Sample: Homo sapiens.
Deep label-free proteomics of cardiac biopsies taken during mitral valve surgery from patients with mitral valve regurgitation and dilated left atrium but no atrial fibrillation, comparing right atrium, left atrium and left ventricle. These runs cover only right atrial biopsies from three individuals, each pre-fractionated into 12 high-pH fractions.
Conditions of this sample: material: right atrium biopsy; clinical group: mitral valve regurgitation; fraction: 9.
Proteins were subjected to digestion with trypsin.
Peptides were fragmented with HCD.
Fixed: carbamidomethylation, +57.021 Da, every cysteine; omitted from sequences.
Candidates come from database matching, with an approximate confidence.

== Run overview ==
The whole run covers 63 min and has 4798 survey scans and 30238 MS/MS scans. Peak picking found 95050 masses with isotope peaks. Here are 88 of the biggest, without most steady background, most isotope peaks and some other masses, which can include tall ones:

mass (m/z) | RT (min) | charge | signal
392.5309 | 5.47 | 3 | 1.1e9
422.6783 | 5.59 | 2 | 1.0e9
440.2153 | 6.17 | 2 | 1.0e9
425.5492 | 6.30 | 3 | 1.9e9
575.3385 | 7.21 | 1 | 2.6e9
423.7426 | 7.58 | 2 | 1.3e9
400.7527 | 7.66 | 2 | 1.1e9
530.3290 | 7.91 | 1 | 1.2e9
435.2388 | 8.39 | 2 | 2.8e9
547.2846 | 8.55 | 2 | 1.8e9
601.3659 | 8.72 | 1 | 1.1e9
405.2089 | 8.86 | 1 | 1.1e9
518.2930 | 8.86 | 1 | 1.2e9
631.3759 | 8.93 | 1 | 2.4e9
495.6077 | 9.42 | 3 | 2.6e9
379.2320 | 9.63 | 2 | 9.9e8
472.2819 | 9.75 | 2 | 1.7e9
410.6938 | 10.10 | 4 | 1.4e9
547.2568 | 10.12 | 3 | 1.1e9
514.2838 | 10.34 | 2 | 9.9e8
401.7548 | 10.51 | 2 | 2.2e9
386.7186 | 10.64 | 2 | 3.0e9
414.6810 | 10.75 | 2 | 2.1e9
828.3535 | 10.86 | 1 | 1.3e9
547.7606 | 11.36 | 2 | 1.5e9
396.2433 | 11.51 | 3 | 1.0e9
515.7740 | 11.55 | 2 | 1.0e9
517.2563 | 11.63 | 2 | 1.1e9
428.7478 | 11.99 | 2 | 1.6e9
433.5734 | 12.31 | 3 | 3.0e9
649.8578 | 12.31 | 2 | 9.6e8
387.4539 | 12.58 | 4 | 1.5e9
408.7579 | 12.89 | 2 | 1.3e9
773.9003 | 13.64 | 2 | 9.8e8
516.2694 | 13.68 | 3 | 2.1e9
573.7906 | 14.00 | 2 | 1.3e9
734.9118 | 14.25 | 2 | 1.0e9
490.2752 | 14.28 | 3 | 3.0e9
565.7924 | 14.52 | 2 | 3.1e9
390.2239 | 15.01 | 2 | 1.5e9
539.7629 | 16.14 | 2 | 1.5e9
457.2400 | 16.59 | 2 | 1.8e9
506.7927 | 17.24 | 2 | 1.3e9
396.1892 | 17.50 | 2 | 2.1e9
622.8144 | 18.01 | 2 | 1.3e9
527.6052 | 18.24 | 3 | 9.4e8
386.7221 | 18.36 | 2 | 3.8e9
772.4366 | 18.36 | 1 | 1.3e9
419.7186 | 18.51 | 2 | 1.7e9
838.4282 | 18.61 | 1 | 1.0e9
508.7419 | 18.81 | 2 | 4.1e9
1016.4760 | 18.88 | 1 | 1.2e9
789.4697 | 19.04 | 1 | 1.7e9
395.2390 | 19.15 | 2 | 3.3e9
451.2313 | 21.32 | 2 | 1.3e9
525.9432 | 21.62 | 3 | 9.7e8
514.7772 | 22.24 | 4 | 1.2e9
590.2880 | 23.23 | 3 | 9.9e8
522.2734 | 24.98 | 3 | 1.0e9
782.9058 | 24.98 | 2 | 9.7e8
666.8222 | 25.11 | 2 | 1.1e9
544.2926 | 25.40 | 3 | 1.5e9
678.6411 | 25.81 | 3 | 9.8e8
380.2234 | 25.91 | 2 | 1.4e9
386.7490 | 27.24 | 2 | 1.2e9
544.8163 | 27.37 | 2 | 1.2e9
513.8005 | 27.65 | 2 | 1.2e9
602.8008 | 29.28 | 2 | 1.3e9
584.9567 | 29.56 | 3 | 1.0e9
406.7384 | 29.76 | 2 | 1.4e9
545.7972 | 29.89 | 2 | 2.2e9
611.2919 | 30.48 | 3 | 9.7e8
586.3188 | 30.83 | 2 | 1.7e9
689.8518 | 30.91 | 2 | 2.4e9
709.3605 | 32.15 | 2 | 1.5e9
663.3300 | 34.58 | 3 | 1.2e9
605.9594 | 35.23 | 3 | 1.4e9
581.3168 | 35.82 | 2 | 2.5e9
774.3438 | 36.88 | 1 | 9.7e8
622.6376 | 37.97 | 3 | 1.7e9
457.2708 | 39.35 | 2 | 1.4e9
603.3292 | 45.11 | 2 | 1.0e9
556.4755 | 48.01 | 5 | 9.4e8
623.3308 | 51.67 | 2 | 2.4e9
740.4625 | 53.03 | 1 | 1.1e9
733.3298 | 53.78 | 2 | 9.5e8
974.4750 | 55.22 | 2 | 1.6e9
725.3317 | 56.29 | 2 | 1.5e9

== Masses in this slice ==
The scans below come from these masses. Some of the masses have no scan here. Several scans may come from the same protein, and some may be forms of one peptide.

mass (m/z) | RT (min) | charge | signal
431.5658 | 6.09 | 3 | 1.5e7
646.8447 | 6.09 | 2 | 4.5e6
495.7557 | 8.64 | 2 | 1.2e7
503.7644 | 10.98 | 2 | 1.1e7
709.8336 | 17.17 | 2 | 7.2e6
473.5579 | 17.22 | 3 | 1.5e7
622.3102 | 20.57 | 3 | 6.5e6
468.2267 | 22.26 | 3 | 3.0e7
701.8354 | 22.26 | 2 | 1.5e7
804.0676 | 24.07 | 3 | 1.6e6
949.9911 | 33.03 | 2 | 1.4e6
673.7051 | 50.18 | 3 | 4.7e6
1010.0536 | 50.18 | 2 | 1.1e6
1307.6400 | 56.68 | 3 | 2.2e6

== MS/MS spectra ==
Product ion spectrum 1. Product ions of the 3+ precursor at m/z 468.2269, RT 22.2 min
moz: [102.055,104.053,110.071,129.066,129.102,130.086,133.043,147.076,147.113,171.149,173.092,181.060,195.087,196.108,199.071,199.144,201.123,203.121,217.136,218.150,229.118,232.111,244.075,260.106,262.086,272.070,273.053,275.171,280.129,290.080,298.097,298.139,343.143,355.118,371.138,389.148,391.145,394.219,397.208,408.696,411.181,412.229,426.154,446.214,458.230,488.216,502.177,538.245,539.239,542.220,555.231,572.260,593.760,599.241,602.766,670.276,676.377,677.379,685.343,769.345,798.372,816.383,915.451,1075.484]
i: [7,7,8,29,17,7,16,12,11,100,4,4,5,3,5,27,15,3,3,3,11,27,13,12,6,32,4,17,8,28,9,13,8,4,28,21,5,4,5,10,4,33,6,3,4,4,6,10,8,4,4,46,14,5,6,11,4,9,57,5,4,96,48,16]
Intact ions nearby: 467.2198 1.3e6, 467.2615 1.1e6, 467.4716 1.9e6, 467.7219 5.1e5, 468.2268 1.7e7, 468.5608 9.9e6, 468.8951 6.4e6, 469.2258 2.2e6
Peak labels: 147.11: y1, 218.15: y2, 275.17: y3, 412.23: y4, 572.26: y5, 685.34: y6, 816.38: y7, 408.70: y7(2+), 915.45: y8, 458.23: y8(2+), 1075.48: y9, 538.25: y9(2+), 602.77: y10(2+), 199.14: b2, 488.22: b4, 129.10: y1-H2O, 130.09: y1-NH3, 201.12: y2-NH3, 394.22: y4-H2O, 555.23: y5-NH3, 593.76: y10-H2O(2+), 171.15: a2, 129.07: GA internal, 195.09: HG internal, 229.12: VE internal, 232.11: CV-CO internal, 260.11: CV internal, 262.09: EC-CO internal, 272.07: EC-H2O internal, 290.08: EC internal, 298.10: CH internal, 355.12: CHG internal, 371.14: VEC-H2O internal, 389.15: VEC internal, 391.15: CVM internal, 411.18: LCH internal, 426.15: CHGA internal, 542.22: MLCH internal, 102.06: imm(E), 104.05: imm(M), 110.07: imm(H), 133.04: imm(C(cam))
Match: VVECVMLCHGAK
Conf.: 99%

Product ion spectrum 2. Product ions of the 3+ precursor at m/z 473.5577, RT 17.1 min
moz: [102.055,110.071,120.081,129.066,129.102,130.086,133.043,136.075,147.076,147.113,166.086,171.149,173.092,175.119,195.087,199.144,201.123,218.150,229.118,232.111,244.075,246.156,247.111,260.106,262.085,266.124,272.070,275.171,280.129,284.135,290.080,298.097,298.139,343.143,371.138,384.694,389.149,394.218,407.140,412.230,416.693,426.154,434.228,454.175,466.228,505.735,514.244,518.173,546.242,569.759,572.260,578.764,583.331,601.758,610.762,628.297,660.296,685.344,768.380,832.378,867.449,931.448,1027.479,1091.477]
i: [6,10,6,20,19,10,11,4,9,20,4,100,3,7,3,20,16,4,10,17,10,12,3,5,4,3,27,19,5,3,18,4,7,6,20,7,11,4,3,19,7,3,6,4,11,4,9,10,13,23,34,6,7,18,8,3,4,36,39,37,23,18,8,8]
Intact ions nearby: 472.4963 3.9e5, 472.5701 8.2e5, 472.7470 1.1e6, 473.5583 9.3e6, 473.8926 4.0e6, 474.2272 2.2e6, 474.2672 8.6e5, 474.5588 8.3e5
Against scan 1, this peptide measures about 15.99 Da heavier. The peaks in common include that scan's b2, y1, y2, y3, y4, y5 and y6. Shifted by that mass, divided by the ion's charge: scan 1's y7 to 832.38, y7(2+) to 416.69, y8 to 931.45, y8(2+) to 466.23, y9 to 1091.48.
Peak labels: 147.11: y1, 218.15: y2, 275.17: y3, 412.23: y4, 572.26: y5, 685.34: y6, 832.38: y7, 416.69: y7(2+), 931.45: y8, 466.23: y8(2+), 1091.48: y9, 546.24: y9(2+), 610.76: y10(2+), 660.30: y11(2+), 199.14: b2, 129.10: y1-H2O, 130.09: y1-NH3, 201.12: y2-NH3, 394.22: y4-H2O, 768.38: y7-CH4SO, 384.69: y7-CH4SO(2+), 867.45: y8-CH4SO, 434.23: y8-CH4SO(2+), 1027.48: y9-CH4SO, 514.24: y9-CH4SO(2+), 578.76: y10-CH4SO(2+), 601.76: y10-H2O(2+), 628.30: y11-CH4SO(2+), 171.15: a2, 129.07: GA internal, 195.09: HG internal, 229.12: VE internal, 232.11: CV-CO internal, 247.11: VM(+15.99) internal, 260.11: CV internal, 262.09: EC-CO internal, 266.12: HGA internal, 272.07: EC-H2O internal, 290.08: EC internal, 298.10: CH internal, 371.14: VEC-H2O internal, 389.15: VEC internal, 407.14: CVM(+15.99) internal, 426.15: CHGA internal, 102.06: imm(E), 110.07: imm(H), 133.04: imm(C(cam))
Match: VVECVM(+15.99)LCHGAK
Conf.: 99%

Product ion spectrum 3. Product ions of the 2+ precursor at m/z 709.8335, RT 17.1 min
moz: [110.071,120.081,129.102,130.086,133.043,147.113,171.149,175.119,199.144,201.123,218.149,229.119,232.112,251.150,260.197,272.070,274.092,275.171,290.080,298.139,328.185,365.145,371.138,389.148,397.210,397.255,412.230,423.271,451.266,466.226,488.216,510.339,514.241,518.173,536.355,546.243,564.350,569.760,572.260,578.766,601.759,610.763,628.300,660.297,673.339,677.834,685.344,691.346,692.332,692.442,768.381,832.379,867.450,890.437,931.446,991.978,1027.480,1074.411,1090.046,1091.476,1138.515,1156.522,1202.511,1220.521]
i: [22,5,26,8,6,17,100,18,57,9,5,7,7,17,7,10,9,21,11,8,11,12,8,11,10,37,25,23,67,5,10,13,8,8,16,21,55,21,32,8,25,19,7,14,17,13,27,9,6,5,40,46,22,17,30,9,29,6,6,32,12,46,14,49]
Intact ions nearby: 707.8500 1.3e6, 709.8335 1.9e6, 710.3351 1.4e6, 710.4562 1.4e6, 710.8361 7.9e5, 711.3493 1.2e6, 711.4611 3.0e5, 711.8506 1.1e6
The same neutral mass as scan 2, in a different charge state and at about the same time. Shared peaks include scan 2's y6, y7, y8, y8(2+), y9, y9(2+), y10(2+) and y11(2+).
Peak labels: 147.11: y1, 218.15: y2, 275.17: y3, 412.23: y4, 572.26: y5, 685.34: y6, 832.38: y7, 931.45: y8, 466.23: y8(2+), 1091.48: y9, 546.24: y9(2+), 1220.52: y10, 610.76: y10(2+), 660.30: y11(2+), 199.14: b2, 328.19: b3, 488.22: b4, 129.10: y1-H2O, 130.09: y1-NH3, 201.12: y2-NH3, 768.38: y7-CH4SO, 867.45: y8-CH4SO, 1027.48: y9-CH4SO, 514.24: y9-CH4SO(2+), 1156.52: y10-CH4SO, 1202.51: y10-H2O, 578.77: y10-CH4SO(2+), 601.76: y10-H2O(2+), 628.30: y11-CH4SO(2+), 171.15: a2, 677.83: p-CH4SO(2+), 229.12: VE internal, 272.07: EC-H2O internal, 290.08: EC internal, 371.14: VEC-H2O internal, 389.15: VEC internal, 110.07: imm(H), 133.04: imm(C(cam))
Match: VVECVM(+15.99)LCHGAK
Conf.: 99%

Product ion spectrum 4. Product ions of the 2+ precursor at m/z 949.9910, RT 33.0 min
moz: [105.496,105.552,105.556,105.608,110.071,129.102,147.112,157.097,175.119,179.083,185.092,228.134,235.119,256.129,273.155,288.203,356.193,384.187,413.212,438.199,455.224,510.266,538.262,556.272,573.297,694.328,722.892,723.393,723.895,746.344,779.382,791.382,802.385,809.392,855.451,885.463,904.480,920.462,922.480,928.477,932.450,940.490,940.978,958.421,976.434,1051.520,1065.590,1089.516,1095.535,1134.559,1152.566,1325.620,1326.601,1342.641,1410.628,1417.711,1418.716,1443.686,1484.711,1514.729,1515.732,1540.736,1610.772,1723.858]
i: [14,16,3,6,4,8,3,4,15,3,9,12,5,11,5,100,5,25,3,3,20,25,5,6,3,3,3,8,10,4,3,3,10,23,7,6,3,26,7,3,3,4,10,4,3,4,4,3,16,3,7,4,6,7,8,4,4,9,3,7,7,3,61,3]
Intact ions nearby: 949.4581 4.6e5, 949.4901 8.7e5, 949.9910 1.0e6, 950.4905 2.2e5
Peak labels: 175.12: y1, 288.20: y2, 802.39: y7, 779.38: y14(2+), 228.13: b2, 940.49: b9, 1610.77: b15, 1723.86: b16, 1095.54: y10-NH3, 1540.74: y14-NH3, 922.48: b9-H2O, 940.98: p-NH3(2+)
Match: VQLGPYQPGRPAACDLR selected as M+1
Conf.: 85%

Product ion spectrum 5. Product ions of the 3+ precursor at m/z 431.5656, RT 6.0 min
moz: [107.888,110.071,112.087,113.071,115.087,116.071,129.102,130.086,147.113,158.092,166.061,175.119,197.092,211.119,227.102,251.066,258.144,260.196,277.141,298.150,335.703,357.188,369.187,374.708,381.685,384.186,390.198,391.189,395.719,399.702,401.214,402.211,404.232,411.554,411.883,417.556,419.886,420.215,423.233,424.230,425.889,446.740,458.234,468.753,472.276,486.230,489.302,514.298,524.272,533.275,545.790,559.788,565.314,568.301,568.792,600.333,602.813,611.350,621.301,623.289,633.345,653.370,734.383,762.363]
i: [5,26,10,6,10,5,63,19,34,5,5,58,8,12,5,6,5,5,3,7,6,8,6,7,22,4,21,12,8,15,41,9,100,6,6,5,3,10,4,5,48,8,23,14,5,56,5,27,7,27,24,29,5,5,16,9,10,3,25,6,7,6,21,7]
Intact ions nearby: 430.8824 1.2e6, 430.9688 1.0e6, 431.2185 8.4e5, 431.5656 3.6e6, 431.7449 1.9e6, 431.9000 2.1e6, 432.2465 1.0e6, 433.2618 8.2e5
Peak labels: 175.12: y1, 401.21: y3, 514.30: y4, 335.70: y5(2+), 404.23: y6(2+), 468.75: y7(2+), 533.28: y8(2+), 357.19: b3, 486.23: b4, 623.29: b5, 390.20: b6(2+), 446.74: b7(2+), 559.79: b9(2+), 158.09: y1-NH3, 384.19: y3-NH3, 653.37: y5-NH3, 395.72: y6-NH3(2+), 524.27: y8-H2O(2+), 602.81: y9-NH3(2+), 211.12: b2-NH3, 762.36: b6-NH3, 381.69: b6-NH3(2+), 458.23: a4, 425.89: p-NH3(3+), 227.10: PE internal, 110.07: imm(H), 112.09: imm(R-NH3)
Match: AREEHRIPER
Conf.: 99%

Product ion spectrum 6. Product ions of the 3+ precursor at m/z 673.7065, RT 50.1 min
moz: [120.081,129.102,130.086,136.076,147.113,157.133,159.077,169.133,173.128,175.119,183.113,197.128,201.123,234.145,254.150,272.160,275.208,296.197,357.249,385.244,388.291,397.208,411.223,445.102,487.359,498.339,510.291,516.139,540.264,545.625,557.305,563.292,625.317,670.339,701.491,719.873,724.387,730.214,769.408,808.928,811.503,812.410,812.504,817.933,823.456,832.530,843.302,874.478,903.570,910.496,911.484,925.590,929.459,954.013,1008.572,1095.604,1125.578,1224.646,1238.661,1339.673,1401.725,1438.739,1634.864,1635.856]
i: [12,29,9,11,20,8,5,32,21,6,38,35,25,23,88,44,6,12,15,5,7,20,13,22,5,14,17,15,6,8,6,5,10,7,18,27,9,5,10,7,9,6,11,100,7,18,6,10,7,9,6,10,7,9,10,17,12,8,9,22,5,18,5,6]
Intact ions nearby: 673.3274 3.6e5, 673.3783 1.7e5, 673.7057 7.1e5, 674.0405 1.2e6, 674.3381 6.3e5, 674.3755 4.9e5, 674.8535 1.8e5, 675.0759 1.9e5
Peak labels: 147.11: y1, 234.15: y2, 397.21: y3, 510.29: y4, 625.32: y5, 724.39: y6, 823.46: y7, 1008.57: y9, 1095.60: y10, 1224.65: y11, 1339.67: y12, 670.34: y12(2+), 1438.74: y13, 719.87: y13(2+), 769.41: y14(2+), 1634.86: y15, 817.93: y15(2+), 874.48: y16(2+), 201.12: b2, 272.16: b3, 385.24: b4, 129.10: y1-H2O, 130.09: y1-NH3, 808.93: y15-H2O(2+), 183.11: b2-H2O, 254.15: b3-H2O, 173.13: a2, 357.25: a4, 159.08: SA internal, 169.13: PV-CO internal, 197.13: PV internal, 296.20: PVV internal, 411.22: PVVD internal, 540.26: PVVDE internal, 136.08: imm(Y), 1635.86: y15+i
Match: ISALPVVDESGKVVDIYSK
Conf.: 99%

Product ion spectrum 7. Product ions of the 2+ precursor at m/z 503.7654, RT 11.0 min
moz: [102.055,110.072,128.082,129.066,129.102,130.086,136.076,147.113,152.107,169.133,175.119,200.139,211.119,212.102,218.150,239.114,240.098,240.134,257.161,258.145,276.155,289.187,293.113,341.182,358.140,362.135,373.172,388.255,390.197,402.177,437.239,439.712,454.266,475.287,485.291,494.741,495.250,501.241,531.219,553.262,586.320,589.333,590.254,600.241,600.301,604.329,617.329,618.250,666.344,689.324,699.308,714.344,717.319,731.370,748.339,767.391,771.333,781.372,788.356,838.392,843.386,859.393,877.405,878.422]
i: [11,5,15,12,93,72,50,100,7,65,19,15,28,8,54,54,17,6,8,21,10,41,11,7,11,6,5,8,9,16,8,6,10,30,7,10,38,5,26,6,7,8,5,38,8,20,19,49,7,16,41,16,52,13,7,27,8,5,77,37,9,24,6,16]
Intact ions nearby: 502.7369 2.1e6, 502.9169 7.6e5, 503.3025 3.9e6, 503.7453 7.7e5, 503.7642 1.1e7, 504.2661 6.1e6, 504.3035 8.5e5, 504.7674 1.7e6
Peak labels: 147.11: y1, 276.16: y2, 390.20: y3, 878.42: y7, 439.71: y7(2+), 617.33: b5, 731.37: b6, 129.10: y1-H2O, 130.09: y1-NH3, 258.15: y2-H2O, 373.17: y3-NH3, 600.30: b5-NH3, 714.34: b6-NH3, 843.39: b7-NH3, 589.33: a5, 495.25: p-NH3(2+), 102.06: imm(E)
Match: KVLM(+15.99)ENEK
Conf.: 60%

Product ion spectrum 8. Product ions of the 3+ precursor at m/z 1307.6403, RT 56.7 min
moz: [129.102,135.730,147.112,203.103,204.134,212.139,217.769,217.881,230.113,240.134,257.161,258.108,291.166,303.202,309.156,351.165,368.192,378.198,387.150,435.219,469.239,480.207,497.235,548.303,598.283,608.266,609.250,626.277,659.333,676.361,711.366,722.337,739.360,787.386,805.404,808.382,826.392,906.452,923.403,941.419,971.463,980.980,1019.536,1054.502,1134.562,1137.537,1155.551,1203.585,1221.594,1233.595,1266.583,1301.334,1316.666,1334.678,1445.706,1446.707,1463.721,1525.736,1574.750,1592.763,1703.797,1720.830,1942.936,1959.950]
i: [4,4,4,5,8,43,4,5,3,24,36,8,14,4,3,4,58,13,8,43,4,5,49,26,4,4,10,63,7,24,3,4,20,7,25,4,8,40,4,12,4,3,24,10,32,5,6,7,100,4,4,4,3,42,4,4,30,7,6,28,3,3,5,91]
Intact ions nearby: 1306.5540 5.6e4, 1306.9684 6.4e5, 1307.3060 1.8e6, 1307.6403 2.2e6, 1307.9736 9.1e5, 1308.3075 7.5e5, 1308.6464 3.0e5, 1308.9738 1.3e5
Peak labels: 1959.95: y17, 659.33: b6, 980.98: b18(2+), 257.16: y2-NH3, 971.46: y17-H2O(2+), 739.36: b7-NH3, 1942.94: b18-H2O
Match: SILEN(+0.98)TPESHADHSSLKLALERAEELCSQVNEGVR selected as M+1
Conf.: 35%

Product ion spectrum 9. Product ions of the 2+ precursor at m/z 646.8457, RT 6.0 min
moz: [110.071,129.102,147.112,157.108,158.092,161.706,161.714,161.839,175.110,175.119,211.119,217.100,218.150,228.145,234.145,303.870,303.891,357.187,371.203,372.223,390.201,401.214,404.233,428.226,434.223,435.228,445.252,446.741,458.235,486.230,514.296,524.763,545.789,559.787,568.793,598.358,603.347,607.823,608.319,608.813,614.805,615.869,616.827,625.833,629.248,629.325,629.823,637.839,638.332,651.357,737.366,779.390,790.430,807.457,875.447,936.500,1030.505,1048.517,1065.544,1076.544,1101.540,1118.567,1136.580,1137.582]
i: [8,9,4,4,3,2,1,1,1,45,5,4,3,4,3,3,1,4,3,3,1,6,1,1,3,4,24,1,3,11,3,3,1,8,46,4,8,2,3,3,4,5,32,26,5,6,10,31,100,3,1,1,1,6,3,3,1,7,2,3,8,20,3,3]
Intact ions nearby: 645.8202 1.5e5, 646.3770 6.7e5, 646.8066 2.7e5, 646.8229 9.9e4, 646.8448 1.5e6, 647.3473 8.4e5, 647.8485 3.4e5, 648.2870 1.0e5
The same neutral mass as scan 5, in a different charge state and at about the same time. The peaks in common include that scan's b4, b6(2+), b7(2+), b9(2+), y1, y3, y4 and y6(2+).
Peak labels: 175.12: y1, 401.21: y3, 514.30: y4, 807.46: y6, 404.23: y6(2+), 936.50: y7, 1065.54: y8, 228.15: b2, 357.19: b3, 486.23: b4, 779.39: b6, 390.20: b6(2+), 446.74: b7(2+), 1118.57: b9, 559.79: b9(2+), 157.11: y1-H2O, 158.09: y1-NH3, 790.43: y6-NH3, 1048.52: y8-NH3, 524.76: y8-NH3(2+), 211.12: b2-NH3, 875.45: b7-NH3, 1101.54: b9-NH3, 458.24: a4, 637.84: p-H2O(2+), 638.33: p-NH3(2+), 110.07: imm(H)
Match: AREEHRIPER
Conf.: 99%

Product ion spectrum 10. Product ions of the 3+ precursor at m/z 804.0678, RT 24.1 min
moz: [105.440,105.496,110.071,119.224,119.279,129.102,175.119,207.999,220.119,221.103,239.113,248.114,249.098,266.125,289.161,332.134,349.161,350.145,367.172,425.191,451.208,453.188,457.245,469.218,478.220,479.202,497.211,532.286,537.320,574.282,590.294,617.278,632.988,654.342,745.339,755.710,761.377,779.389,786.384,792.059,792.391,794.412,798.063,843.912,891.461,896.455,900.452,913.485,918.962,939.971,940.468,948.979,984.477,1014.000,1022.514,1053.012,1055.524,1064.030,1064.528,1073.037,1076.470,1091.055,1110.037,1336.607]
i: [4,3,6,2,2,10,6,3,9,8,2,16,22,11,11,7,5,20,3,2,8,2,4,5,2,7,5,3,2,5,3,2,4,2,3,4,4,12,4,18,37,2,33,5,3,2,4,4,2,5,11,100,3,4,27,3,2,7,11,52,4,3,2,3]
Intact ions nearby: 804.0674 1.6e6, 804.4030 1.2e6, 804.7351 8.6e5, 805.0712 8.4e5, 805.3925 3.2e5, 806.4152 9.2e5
Peak labels: 175.12: y1, 289.16: y2, 913.49: y7, 457.25: y7(2+), 590.29: y9(2+), 654.34: y10(2+), 779.39: y12(2+), 843.91: y13(2+), 900.45: y14(2+), 948.98: y15(2+), 1022.51: y16(2+), 1073.04: y17(2+), 761.38: y18(3+), 266.13: b2, 367.17: b3, 896.46: y7-NH3, 939.97: y15-H2O(2+), 1014.00: y16-NH3(2+), 1064.03: y17-H2O(2+), 1064.53: y17-NH3(2+), 248.11: b2-H2O, 249.10: b2-NH3, 349.16: b3-H2O, 350.15: b3-NH3, 497.21: b4-NH3, 1053.01: b17-NH3(2+), 1110.04: b18-NH3(2+), 798.06: p-H2O(3+), 221.10: HT-H2O internal, 239.11: HT internal, 110.07: imm(H)
Match: QHTFPLESYKHEPERLENR
Conf.: 99%

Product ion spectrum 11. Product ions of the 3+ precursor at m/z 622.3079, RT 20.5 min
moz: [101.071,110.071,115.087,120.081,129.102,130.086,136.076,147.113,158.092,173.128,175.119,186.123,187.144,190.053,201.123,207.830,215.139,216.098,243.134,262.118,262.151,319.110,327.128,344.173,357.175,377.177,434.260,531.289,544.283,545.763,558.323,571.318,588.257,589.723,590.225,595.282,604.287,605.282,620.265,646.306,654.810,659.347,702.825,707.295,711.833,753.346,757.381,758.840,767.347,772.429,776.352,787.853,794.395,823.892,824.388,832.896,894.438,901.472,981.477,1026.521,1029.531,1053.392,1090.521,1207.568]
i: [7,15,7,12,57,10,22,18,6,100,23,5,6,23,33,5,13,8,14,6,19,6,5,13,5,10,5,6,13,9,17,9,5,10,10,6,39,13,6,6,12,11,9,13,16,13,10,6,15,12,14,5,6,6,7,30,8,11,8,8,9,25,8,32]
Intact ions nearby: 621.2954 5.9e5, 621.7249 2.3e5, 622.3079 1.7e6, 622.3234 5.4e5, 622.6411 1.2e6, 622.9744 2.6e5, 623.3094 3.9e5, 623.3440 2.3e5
Peak labels: 147.11: y1, 434.26: y4, 571.32: y5, 757.38: y7, 894.44: y8, 981.48: y9, 1207.57: y11, 604.29: y11(2+), 654.81: y12(2+), 711.83: y13(2+), 776.35: y14(2+), 832.90: y15(2+), 201.12: b2, 129.10: y1-H2O, 130.09: y1-NH3, 595.28: y11-H2O(2+), 702.83: y13-H2O(2+), 767.35: y14-H2O(2+), 823.89: y15-H2O(2+), 824.39: y15-NH3(2+), 1090.52: b10-H2O, 545.76: b10-H2O(2+), 173.13: a2, 215.14: LE-CO internal, 216.10: NT internal, 243.13: LE internal, 357.18: LEN internal, 110.07: imm(H)
Match: SILENTPESHADHSSLK
Conf.: 99%

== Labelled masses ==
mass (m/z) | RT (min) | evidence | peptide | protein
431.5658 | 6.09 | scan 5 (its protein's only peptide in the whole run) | AREEHRIPER | ITIH3 (rests on one peptide)
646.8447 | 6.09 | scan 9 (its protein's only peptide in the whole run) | AREEHRIPER | ITIH3 (rests on one peptide)
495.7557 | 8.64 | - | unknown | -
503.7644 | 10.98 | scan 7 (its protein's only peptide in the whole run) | KVLM(+15.99)ENEK (uncertain) | CDK9, if the peptide is right (rests on one peptide)
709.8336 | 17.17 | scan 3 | VVECVM(+15.99)LCHGAK | ACSL1
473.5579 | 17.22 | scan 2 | VVECVM(+15.99)LCHGAK | ACSL1
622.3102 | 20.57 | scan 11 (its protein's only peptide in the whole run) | SILENTPESHADHSSLK | ITSN2 (rests on one peptide)
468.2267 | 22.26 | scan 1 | VVECVMLCHGAK | ACSL1
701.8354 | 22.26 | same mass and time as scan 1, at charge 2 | VVECVMLCHGAK | ACSL1
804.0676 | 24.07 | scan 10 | QHTFPLESYKHEPERLENR | PRKAG2
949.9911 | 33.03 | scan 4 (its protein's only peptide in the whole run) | VQLGPYQPGRPAACDLR selected as M+1 | FRMD8 (rests on one peptide)
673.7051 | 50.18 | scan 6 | ISALPVVDESGKVVDIYSK | PRKAG2
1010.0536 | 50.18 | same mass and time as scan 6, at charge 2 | ISALPVVDESGKVVDIYSK | PRKAG2
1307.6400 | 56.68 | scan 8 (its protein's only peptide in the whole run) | SILEN(+0.98)TPESHADHSSLKLALERAEELCSQVNEGVR selected as M+1 (only a guess) | ITSN2, if the peptide is right (rests on one peptide)

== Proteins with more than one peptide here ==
- Scans 6 and 10: 2 peptides of 5'-AMP-activated protein kinase subunit gamma-2 (PRKAG2, Q9UGJ0). These scans cover residues 172-190 and 457-475 of its 569 residues.